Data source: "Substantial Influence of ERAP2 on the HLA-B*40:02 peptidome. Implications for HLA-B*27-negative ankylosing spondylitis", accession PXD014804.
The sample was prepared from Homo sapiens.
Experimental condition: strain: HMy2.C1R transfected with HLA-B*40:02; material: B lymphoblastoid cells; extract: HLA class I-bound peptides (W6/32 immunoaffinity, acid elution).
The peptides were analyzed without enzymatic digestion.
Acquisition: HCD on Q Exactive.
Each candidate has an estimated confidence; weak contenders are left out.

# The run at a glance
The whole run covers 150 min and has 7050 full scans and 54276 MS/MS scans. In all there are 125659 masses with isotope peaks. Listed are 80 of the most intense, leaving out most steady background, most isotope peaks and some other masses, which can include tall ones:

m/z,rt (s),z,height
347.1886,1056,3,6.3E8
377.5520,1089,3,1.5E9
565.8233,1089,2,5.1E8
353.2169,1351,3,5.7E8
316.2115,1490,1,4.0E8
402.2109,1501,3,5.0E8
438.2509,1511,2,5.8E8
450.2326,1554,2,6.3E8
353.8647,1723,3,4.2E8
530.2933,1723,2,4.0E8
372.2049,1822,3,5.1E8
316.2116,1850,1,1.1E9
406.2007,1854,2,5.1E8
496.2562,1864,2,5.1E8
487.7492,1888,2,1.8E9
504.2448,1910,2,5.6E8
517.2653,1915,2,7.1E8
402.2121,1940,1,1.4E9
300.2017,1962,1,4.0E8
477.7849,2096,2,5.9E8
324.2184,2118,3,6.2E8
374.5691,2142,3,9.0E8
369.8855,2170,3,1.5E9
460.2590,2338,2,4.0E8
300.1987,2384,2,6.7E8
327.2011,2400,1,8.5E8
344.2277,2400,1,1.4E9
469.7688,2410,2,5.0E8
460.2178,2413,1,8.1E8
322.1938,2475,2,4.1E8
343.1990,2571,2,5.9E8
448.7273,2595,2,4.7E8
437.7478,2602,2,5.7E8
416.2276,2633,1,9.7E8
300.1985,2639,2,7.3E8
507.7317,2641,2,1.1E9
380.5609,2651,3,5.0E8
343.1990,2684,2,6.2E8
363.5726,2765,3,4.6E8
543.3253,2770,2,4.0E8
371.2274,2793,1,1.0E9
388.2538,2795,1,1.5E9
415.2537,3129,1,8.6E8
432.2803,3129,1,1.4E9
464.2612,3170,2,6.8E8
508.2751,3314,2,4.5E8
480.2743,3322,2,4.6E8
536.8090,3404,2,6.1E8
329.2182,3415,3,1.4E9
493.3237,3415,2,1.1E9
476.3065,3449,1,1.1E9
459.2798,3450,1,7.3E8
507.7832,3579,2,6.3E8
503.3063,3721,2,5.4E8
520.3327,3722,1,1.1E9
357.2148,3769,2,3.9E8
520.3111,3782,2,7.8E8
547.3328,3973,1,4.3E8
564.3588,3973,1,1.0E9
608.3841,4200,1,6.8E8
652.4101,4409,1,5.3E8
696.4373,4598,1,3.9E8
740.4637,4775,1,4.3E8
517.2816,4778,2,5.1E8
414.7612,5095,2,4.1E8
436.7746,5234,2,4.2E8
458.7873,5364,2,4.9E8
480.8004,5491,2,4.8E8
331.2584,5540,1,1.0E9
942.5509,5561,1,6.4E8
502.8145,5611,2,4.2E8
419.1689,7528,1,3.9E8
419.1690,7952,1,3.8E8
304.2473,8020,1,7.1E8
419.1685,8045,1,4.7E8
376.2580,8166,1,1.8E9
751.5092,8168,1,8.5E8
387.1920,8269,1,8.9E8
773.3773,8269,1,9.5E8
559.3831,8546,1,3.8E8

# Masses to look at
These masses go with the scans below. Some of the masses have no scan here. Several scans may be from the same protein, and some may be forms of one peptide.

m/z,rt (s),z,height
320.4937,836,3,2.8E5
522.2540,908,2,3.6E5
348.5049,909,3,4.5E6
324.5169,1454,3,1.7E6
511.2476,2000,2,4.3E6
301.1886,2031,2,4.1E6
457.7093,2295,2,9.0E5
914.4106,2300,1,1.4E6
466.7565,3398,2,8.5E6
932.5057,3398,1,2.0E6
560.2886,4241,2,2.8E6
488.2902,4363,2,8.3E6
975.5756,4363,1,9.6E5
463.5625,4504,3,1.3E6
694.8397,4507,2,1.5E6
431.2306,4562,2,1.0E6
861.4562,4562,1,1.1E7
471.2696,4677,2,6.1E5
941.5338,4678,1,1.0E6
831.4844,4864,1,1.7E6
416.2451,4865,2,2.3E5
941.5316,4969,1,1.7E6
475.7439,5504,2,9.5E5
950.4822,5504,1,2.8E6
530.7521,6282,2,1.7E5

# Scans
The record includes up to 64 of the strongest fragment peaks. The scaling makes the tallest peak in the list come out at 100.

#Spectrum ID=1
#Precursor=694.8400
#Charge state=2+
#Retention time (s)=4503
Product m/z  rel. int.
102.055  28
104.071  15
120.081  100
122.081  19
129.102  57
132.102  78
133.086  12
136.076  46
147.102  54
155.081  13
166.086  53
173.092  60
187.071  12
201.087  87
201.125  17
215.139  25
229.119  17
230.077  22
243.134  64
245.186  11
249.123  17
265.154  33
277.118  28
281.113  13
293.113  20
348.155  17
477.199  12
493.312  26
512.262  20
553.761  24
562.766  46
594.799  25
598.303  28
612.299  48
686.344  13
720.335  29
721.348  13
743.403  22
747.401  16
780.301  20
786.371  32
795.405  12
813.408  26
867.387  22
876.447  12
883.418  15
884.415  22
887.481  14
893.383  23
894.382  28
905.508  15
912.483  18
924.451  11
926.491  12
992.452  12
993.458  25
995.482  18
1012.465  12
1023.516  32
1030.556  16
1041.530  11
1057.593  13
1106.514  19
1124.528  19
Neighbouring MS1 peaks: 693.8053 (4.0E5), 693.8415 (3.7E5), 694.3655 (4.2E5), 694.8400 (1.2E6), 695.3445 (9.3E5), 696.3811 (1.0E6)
Ion assignments: 102.055 = immonium E; 120.081 = immonium F; 166.086 = y1; 173.092 = a2; 201.087 = b2; 265.154 = y2; 348.155 = b3; 477.199 = b4; 512.262 = y8-H2O++; 553.761 = b9-H2O++; 562.766 = b9++; 594.799 = y9++; 612.299 = b10++; 867.387 = b7; 912.483 = y7; 995.482 = b8; 1023.516 = y8-H2O; 1041.530 = y8; 1106.514 = b9-H2O; 1124.528 = b9
Best match: AEFEKDFKEVF - 0.99

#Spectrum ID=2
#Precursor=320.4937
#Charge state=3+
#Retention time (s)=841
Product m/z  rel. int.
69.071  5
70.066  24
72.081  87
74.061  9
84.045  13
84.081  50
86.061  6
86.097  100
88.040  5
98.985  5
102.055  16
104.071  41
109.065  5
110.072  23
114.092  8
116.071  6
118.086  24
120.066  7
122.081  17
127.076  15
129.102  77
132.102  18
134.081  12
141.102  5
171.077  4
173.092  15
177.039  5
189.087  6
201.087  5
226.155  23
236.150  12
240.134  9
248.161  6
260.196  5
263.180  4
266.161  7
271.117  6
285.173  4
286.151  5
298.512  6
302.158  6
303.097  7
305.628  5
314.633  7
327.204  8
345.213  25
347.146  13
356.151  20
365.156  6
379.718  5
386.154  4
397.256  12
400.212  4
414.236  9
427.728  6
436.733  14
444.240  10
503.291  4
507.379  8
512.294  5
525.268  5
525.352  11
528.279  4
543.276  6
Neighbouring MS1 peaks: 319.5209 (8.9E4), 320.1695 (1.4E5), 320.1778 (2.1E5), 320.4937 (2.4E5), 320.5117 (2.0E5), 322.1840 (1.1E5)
Ion assignments: 72.081 = immonium V; 74.061 = immonium T; 84.045 = immonium E-H2O; 86.097 = immonium L/I; 102.055 = immonium E; 110.072 = immonium H; 118.086 = y1; 271.117 = b4++; 305.628 = b5-H2O++; 314.633 = b5++; 356.151 = b6-H2O++; 365.156 = b6++; 386.154 = b3-H2O
Best match: HEHHSTIV - 0.90

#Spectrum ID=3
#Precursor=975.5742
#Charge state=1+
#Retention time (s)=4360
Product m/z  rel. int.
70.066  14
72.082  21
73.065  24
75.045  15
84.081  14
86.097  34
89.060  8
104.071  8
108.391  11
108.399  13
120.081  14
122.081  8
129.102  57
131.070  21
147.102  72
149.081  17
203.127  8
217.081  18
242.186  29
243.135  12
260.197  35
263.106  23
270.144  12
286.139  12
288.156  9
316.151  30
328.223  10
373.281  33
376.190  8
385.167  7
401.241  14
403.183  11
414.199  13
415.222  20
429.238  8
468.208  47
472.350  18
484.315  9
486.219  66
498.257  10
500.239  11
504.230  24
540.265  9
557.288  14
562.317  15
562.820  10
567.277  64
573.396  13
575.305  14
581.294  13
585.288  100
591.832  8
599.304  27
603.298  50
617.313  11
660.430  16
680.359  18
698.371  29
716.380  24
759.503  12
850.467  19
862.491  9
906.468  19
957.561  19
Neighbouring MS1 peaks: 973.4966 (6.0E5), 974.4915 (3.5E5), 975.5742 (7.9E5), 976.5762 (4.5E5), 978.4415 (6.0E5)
Ion assignments: 72.082 = immonium V; 84.081 = immonium K-NH3; 86.097 = immonium L/I; 217.081 = b2; 242.186 = y2-H2O; 260.197 = y2; 288.156 = a3; 316.151 = b3; 373.281 = y3; 401.241 = internal-STVL; 403.183 = b4; 472.350 = y4; 486.219 = b5-H2O; 504.230 = b5; 573.396 = y5; 575.305 = a6; 585.288 = b6-H2O; 603.298 = b6; 660.430 = y6; 698.371 = b7-H2O; 716.380 = b7; 759.503 = y7; 957.561 = parent-H2O
Best match: SEVSTVLKL - 0.99

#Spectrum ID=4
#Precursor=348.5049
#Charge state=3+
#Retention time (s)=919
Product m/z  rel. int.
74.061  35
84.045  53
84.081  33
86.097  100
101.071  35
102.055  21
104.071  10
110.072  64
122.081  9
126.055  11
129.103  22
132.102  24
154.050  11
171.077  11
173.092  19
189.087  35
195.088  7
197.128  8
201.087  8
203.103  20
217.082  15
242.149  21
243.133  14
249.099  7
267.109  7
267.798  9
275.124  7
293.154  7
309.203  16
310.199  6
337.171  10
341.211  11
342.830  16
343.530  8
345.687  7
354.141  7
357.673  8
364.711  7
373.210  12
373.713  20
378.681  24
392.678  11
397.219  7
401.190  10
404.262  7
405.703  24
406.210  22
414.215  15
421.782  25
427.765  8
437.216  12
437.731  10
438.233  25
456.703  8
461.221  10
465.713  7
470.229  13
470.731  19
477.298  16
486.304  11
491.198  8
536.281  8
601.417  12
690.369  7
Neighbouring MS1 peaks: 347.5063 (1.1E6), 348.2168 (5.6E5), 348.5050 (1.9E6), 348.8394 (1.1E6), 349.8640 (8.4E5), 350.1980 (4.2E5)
Ion assignments: 84.045 = immonium E-H2O; 86.097 = immonium L/I; 101.071 = immonium Q; 102.055 = immonium E; 110.072 = immonium H; 132.102 = y1; 189.087 = a2; 217.082 = b2; 242.149 = y2-H2O; 243.133 = y2-NH3; 337.171 = y6-NH3++; 342.830 = parent-NH3+++; 345.687 = y6++; 354.141 = b3; 392.678 = b7++; 397.219 = y3; 405.703 = y7-NH3++; 414.215 = y7++; 437.216 = y4-NH3; 456.703 = b8++; 470.229 = y8-NH3++; 491.198 = b4; 536.281 = y5-NH3; 690.369 = y6
Best match: SEHHVGHQL - 0.99

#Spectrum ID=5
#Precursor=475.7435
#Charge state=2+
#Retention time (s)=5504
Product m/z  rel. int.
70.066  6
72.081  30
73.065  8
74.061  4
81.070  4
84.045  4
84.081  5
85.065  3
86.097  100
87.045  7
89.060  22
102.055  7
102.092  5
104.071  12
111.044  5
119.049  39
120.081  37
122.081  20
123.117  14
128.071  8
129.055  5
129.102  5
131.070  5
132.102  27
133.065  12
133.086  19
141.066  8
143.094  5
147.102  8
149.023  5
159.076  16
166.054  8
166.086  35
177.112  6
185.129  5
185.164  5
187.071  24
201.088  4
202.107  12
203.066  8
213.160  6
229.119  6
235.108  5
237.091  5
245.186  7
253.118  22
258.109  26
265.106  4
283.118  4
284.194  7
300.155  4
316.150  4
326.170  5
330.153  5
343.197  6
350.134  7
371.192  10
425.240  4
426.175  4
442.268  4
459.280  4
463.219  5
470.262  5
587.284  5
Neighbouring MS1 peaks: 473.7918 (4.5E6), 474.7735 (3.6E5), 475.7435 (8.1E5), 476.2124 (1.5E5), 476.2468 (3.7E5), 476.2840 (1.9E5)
Ion assignments: 72.081 = immonium V; 84.045 = immonium E-H2O; 86.097 = immonium L/I; 102.055 = immonium E; 120.081 = immonium F; 159.076 = a2; 166.086 = y1; 185.129 = internal-AL; 185.164 = internal-LV-CO; 187.071 = b2; 201.088 = internal-EA; 203.066 = internal-DS; 213.160 = internal-LV; 229.119 = internal-LD; 235.108 = y2-H2O; 253.118 = y2; 258.109 = b3; 316.150 = internal-LDS; 343.197 = a4; 350.134 = y3-H2O; 371.192 = b4; 442.268 = a5; 463.219 = y4-H2O; 470.262 = b5
Best match: GEALVLDSF - 0.99

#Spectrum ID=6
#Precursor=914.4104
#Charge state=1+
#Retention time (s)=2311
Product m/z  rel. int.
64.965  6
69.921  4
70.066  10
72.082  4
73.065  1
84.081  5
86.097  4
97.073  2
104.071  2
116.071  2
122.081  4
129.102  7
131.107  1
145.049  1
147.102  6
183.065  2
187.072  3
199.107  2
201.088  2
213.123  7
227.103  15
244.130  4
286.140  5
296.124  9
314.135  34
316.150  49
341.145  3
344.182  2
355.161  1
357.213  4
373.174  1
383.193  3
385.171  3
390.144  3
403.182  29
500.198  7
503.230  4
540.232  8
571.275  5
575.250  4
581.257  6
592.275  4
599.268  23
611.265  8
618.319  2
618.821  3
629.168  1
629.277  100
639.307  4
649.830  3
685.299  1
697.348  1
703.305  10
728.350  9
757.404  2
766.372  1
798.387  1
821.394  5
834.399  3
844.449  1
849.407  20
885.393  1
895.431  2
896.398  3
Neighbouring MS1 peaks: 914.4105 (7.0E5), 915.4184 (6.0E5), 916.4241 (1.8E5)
Ion assignments: 70.066 = immonium P; 72.082 = immonium V; 187.072 = b2; 199.107 = internal-PE-CO; 201.088 = y2-H2O; 227.103 = internal-PE; 286.140 = b3; 296.124 = internal-PES-H2O; 314.135 = internal-PES; 316.150 = y3; 383.193 = b4; 385.171 = y4-H2O; 403.182 = y4; 540.232 = internal-PESPE; 571.275 = a6; 581.257 = b6-H2O; 599.268 = b6; 611.265 = y6-H2O; 629.277 = y6; 728.350 = y7; 896.398 = parent-H2O
Best match: GEVPESPEA - 0.99

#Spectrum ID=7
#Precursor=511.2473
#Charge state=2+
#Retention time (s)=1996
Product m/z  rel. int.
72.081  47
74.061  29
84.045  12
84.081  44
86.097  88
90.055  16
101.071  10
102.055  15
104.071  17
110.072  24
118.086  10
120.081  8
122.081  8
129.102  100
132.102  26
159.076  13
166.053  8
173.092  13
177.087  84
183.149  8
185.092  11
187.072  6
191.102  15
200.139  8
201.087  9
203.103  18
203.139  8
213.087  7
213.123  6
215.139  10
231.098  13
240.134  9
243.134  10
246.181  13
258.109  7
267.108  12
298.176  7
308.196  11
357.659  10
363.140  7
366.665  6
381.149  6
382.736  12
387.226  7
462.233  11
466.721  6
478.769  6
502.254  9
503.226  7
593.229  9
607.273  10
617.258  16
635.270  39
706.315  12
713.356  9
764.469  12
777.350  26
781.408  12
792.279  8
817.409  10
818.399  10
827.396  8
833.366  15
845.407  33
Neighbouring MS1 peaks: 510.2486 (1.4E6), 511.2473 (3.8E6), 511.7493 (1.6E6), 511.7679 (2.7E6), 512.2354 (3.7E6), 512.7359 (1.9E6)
Ion assignments: 74.061 = immonium T; 84.045 = immonium E-H2O; 84.081 = immonium K-NH3; 86.097 = immonium L/I; 90.055 = y1; 102.055 = immonium E; 159.076 = y2-H2O; 177.087 = y2; 240.134 = b2-H2O; 298.176 = internal-PLS; 357.659 = b6-H2O++; 366.665 = b6++; 387.226 = y4; 466.721 = b8++; 607.273 = a5; 617.258 = b5-H2O; 635.270 = b5; 781.408 = b7-CH4SO; 817.409 = a7; 827.396 = b7-H2O; 845.407 = b7
Best match: KEM[Oxidation]ETPLSA - 0.99

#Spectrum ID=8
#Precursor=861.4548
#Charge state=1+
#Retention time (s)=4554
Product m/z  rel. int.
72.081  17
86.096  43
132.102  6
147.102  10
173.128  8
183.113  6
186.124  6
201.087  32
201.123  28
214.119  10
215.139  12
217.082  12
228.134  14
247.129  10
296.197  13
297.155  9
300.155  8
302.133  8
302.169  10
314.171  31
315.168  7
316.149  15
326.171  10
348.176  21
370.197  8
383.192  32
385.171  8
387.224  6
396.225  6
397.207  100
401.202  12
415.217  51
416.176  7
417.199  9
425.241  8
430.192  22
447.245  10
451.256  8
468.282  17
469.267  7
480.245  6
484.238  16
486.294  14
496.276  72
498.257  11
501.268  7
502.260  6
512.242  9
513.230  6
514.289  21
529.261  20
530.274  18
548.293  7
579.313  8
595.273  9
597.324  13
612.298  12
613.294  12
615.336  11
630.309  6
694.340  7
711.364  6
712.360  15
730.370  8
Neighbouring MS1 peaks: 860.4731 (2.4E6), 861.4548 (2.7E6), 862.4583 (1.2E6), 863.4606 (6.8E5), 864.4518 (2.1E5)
Ion assignments: 72.081 = immonium V; 86.096 = immonium L/I; 132.102 = y1; 173.128 = internal-TV-CO; 183.113 = internal-TV-H2O; 201.087 = b2; 201.123 = internal-TV; 215.139 = internal-LT; 217.082 = internal-TD; 247.129 = y2; 302.169 = internal-TVT; 314.171 = b3; 316.149 = internal-VTD; 348.176 = y3; 387.224 = a4; 397.207 = b4-H2O; 415.217 = b4; 417.199 = internal-TVTD; 447.245 = y4; 486.294 = a5; 496.276 = b5-H2O; 514.289 = b5; 548.293 = y5; 597.324 = b6-H2O; 615.336 = b6
Best match: AELTVTDL - 0.99

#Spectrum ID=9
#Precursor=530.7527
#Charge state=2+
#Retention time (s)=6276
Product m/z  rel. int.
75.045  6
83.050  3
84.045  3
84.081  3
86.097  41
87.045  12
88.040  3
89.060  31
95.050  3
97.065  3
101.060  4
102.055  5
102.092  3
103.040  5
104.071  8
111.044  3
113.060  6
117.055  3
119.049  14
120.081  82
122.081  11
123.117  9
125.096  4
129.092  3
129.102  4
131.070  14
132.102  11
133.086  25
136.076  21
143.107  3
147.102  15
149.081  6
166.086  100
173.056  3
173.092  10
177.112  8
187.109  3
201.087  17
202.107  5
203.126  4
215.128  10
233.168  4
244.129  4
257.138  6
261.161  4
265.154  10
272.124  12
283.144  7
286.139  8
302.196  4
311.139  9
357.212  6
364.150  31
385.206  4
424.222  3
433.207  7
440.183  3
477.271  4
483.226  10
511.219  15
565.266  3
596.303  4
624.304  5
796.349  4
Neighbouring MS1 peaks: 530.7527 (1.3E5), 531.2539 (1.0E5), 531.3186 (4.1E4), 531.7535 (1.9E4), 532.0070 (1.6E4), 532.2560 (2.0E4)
Ion assignments: 84.045 = immonium E-H2O; 86.097 = immonium L/I; 88.040 = immonium D; 102.055 = immonium E; 120.081 = immonium F; 136.076 = immonium Y; 166.086 = y1; 173.056 = internal-GD; 173.092 = a2; 201.087 = b2; 261.161 = internal-FI; 265.154 = y2; 272.124 = internal-GDV; 283.144 = internal-YF-CO; 286.139 = internal-IGD; 311.139 = internal-YF; 364.150 = b3; 385.206 = internal-IGDV; 424.222 = internal-YFI; 433.207 = internal-FIGD; 440.183 = internal-EYF; 483.226 = a4; 511.219 = b4; 624.304 = b5; 796.349 = b7
Best match: AEYFIGDVF - 0.99

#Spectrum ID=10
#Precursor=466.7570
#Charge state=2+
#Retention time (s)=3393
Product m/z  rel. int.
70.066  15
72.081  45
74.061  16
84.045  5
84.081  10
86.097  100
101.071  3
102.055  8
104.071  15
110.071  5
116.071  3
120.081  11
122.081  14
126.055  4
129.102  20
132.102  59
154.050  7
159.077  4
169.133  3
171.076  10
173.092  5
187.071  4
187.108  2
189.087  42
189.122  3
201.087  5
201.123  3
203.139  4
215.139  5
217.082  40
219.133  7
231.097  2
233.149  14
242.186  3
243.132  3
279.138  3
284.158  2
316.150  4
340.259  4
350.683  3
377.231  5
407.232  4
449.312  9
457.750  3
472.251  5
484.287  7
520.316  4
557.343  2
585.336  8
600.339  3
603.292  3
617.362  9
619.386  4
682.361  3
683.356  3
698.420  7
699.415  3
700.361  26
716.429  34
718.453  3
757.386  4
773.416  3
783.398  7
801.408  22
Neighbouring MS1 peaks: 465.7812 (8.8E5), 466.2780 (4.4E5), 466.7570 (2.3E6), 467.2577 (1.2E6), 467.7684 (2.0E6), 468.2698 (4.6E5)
Ion assignments: 72.081 = immonium V; 74.061 = immonium T; 84.045 = immonium E-H2O; 86.097 = immonium L/I; 102.055 = immonium E; 132.102 = y1; 189.087 = a2; 215.139 = y2-H2O; 217.082 = b2; 233.149 = y2; 316.150 = b3; 350.683 = b6++; 457.750 = parent-H2O++; 472.251 = b4; 484.287 = internal-VRLD; 557.343 = a5; 585.336 = b5; 600.339 = y5-NH3; 617.362 = y5; 698.420 = y6-H2O; 700.361 = b6; 716.429 = y6; 773.416 = a7; 783.398 = b7-H2O; 801.408 = b7
Best match: SEVRLDTL - 0.99

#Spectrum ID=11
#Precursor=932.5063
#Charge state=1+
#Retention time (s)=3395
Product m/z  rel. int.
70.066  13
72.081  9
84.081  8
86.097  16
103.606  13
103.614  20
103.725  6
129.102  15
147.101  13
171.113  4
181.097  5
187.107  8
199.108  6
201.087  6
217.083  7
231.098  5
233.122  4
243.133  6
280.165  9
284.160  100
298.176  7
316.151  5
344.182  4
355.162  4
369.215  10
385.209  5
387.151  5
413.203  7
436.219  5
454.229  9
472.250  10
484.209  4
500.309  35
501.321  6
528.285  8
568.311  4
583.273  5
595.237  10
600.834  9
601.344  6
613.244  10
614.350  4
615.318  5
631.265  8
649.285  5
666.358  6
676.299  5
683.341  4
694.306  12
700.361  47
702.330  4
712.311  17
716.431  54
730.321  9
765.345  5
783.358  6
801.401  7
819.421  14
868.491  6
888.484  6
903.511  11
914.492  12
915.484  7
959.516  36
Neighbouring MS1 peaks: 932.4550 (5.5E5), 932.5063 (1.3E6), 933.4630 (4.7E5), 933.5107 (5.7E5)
Same neutral mass as scan 10, in a different charge state and at about the same time. Recurring here: scan 10's b2, b3, b4, b6, b7 and y6.
Ion assignments: 72.081 = immonium V; 86.097 = immonium L/I; 217.083 = b2; 316.151 = b3; 472.250 = b4; 568.311 = b5-NH3; 683.341 = b6-NH3; 700.361 = b6; 716.431 = y6; 801.401 = b7; 914.492 = parent-H2O; 915.484 = parent-NH3
Best match: SEVRLDTL - 0.98

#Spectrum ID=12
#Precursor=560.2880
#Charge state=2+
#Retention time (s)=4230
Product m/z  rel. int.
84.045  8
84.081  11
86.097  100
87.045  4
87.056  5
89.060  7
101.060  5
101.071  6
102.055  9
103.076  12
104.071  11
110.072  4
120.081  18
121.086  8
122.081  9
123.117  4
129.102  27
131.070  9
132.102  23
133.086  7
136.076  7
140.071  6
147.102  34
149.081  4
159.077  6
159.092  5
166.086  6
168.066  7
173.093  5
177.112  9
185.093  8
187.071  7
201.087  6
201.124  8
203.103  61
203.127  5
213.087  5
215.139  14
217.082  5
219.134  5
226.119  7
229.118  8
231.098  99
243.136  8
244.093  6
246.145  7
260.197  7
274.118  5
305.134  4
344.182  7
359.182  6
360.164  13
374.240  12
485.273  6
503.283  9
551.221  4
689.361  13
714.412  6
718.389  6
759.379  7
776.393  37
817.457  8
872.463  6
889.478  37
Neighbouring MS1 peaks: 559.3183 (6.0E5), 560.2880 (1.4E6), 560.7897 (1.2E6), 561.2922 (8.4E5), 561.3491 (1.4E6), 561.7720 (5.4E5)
Ion assignments: 84.045 = immonium E-H2O; 84.081 = immonium K-NH3; 86.097 = immonium L/I; 87.056 = immonium N; 102.055 = immonium E; 132.102 = y1; 159.092 = immonium W; 201.124 = internal-IS; 203.103 = a2; 213.087 = b2-H2O; 231.098 = b2; 243.136 = y4-H2O++; 244.093 = internal-EN; 260.197 = y2; 274.118 = internal-SW; 344.182 = b3; 374.240 = y3; 485.273 = y4-H2O; 503.283 = y4; 689.361 = y5; 776.393 = y6; 889.478 = y7
Best match: TEISWENKL - 0.99

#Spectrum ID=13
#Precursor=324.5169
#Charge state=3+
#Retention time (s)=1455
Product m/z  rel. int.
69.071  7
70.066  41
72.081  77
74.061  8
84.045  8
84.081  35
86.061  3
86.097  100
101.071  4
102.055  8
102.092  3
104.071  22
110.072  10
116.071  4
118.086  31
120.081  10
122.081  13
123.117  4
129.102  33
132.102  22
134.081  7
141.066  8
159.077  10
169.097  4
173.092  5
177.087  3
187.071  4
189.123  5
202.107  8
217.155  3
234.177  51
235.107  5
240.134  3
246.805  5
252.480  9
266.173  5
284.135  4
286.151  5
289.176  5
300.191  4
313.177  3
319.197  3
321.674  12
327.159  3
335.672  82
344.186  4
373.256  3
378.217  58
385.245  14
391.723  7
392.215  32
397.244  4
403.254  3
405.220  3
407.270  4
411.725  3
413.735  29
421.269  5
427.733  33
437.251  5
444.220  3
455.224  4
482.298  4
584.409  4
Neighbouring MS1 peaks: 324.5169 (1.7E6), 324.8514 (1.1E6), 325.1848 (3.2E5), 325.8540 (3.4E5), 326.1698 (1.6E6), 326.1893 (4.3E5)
Ion assignments: 72.081 = immonium V; 84.045 = immonium E-H2O; 86.097 = immonium L/I; 102.055 = immonium E; 118.086 = y1; 189.123 = y2; 286.151 = b2; 327.159 = b5-NH3++; 335.672 = b5++; 392.215 = b6++; 427.733 = b7++
Best match: RERNNIAV - 0.95

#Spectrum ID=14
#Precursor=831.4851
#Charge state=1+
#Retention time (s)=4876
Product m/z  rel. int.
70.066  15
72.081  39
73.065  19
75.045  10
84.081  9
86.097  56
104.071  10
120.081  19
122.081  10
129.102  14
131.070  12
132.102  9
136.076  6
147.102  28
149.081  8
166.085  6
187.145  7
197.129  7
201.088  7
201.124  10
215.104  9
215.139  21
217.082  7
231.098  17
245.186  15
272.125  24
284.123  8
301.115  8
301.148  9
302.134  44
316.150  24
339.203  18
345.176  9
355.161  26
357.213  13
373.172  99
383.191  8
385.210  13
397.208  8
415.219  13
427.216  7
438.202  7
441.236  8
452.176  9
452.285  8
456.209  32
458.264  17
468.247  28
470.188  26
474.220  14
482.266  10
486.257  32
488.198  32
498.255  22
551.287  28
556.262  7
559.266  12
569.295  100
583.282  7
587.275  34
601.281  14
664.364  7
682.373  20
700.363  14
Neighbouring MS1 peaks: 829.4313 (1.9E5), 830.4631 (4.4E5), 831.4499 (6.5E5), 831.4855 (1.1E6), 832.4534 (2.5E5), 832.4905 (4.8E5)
Ion assignments: 86.097 = immonium L/I; 132.102 = y1; 231.098 = b2; 245.186 = y2; 272.125 = internal-EAA; 302.134 = b3; 345.176 = a4; 355.161 = b4-H2O; 357.213 = internal-AAIT; 373.172 = b4; 385.210 = internal-EAAI; 458.264 = a5; 468.247 = b5-H2O; 486.257 = b5; 569.295 = b6-H2O; 682.373 = b7-H2O
Best match: TEAAITIL - 0.85

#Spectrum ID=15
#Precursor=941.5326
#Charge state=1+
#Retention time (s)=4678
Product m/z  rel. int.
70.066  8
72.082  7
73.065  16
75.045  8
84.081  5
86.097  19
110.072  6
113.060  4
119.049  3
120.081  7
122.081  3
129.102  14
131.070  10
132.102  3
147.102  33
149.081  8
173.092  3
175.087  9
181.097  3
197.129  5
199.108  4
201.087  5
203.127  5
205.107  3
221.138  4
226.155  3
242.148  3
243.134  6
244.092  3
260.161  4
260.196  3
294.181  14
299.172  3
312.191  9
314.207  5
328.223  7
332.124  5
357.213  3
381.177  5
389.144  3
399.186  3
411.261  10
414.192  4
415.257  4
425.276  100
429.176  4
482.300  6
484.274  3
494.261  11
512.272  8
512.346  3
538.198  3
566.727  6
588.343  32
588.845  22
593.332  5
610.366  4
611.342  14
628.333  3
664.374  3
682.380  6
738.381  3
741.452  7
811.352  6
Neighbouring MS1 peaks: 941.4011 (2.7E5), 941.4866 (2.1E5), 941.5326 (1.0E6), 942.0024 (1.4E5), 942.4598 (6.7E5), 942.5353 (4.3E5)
Ion assignments: 70.066 = immonium P; 72.082 = immonium V; 86.097 = immonium L/I; 132.102 = y1; 173.092 = a2; 201.087 = b2; 242.148 = y2-H2O; 260.161 = y2; 294.181 = internal-PTI-H2O; 299.172 = internal-VAQ; 312.191 = internal-PTI; 314.207 = internal-TIV; 381.177 = b4-H2O; 399.186 = b4; 411.261 = internal-PTIV; 482.300 = internal-PTIVA; 484.274 = a5; 494.261 = b5-H2O; 512.272 = b5; 593.332 = b6-H2O; 611.342 = b6; 664.374 = b7-H2O; 682.380 = b7; 741.452 = y7
Best match: AEPTIVAQL - 0.99

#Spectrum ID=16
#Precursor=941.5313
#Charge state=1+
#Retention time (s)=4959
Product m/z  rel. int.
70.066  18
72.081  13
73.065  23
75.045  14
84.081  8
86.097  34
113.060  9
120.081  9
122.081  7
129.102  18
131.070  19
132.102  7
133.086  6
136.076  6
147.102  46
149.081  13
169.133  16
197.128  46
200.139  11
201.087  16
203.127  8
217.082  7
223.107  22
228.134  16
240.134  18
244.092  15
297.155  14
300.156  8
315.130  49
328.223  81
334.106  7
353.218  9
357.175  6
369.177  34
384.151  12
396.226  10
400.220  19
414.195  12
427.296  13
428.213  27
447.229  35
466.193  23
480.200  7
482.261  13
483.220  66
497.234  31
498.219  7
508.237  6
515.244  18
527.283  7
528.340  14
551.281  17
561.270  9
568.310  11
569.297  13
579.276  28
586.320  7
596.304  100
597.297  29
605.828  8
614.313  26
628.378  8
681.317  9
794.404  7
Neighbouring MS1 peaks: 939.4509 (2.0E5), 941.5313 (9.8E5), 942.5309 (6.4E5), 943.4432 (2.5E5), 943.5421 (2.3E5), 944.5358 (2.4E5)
Ion assignments: 70.066 = immonium P; 72.081 = immonium V; 86.097 = immonium L/I; 132.102 = y1; 201.087 = b2; 315.130 = b3; 328.223 = y3; 357.175 = internal-ENL; 400.220 = a4; 427.296 = y4; 428.213 = b4; 497.234 = b5-H2O; 498.219 = b5-NH3; 515.244 = b5; 586.320 = a6; 596.304 = b6-H2O; 614.313 = b6
Best match: AENLSVPVI - 0.95

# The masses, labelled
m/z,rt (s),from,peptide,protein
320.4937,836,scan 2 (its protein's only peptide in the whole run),HEHHSTIV,CLK2 (rests on one peptide)
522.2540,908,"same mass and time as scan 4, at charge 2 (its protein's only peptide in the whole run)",SEHHVGHQL,ARB2BP (rests on one peptide)
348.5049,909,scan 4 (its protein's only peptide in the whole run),SEHHVGHQL,ARB2BP (rests on one peptide)
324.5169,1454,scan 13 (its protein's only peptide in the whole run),RERNNIAV,CEBPB (or a close relative) (rests on one peptide)
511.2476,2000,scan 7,KEM[Oxidation]ETPLSA,BAG1
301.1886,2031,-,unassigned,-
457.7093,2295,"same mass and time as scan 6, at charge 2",GEVPESPEA,SP140L
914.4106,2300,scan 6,GEVPESPEA,SP140L
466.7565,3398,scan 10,SEVRLDTL,BLTP2
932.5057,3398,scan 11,SEVRLDTL,BLTP2
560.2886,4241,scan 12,TEISWENKL,VDAC3
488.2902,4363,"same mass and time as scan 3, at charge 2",SEVSTVLKL,PKN1
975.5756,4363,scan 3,SEVSTVLKL,PKN1
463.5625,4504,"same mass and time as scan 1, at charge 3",AEFEKDFKEVF,SP140L
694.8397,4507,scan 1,AEFEKDFKEVF,SP140L
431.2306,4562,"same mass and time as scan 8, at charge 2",AELTVTDL,LPCAT1
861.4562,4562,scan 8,AELTVTDL,LPCAT1
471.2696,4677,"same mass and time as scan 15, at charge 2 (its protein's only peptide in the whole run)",AEPTIVAQL,THTPA (rests on one peptide)
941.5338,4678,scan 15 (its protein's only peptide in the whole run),AEPTIVAQL,THTPA (rests on one peptide)
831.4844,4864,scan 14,TEAAITIL,TCP1 (or a close relative)
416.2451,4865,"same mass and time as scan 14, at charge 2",TEAAITIL,TCP1 (or a close relative)
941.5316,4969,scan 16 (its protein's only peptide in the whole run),AENLSVPVI,LPCAT4 (rests on one peptide)
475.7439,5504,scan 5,GEALVLDSF,BLTP2
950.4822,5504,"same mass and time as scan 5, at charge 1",GEALVLDSF,BLTP2
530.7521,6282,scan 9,AEYFIGDVF,XPO6

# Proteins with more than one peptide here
- Scans 1 and 6: 2 peptides of Nuclear body protein SP140-like protein (SP140L, Q9H930). These scans cover residues 175-183 and 561-571 of its 580 residues.
- Scans 5, 10 and 11: 2 peptides of Bridge-like lipid transfer protein family member 2 (BLTP2, Q14667). These scans cover residues 493-501 and 593-600 of its 2235 residues.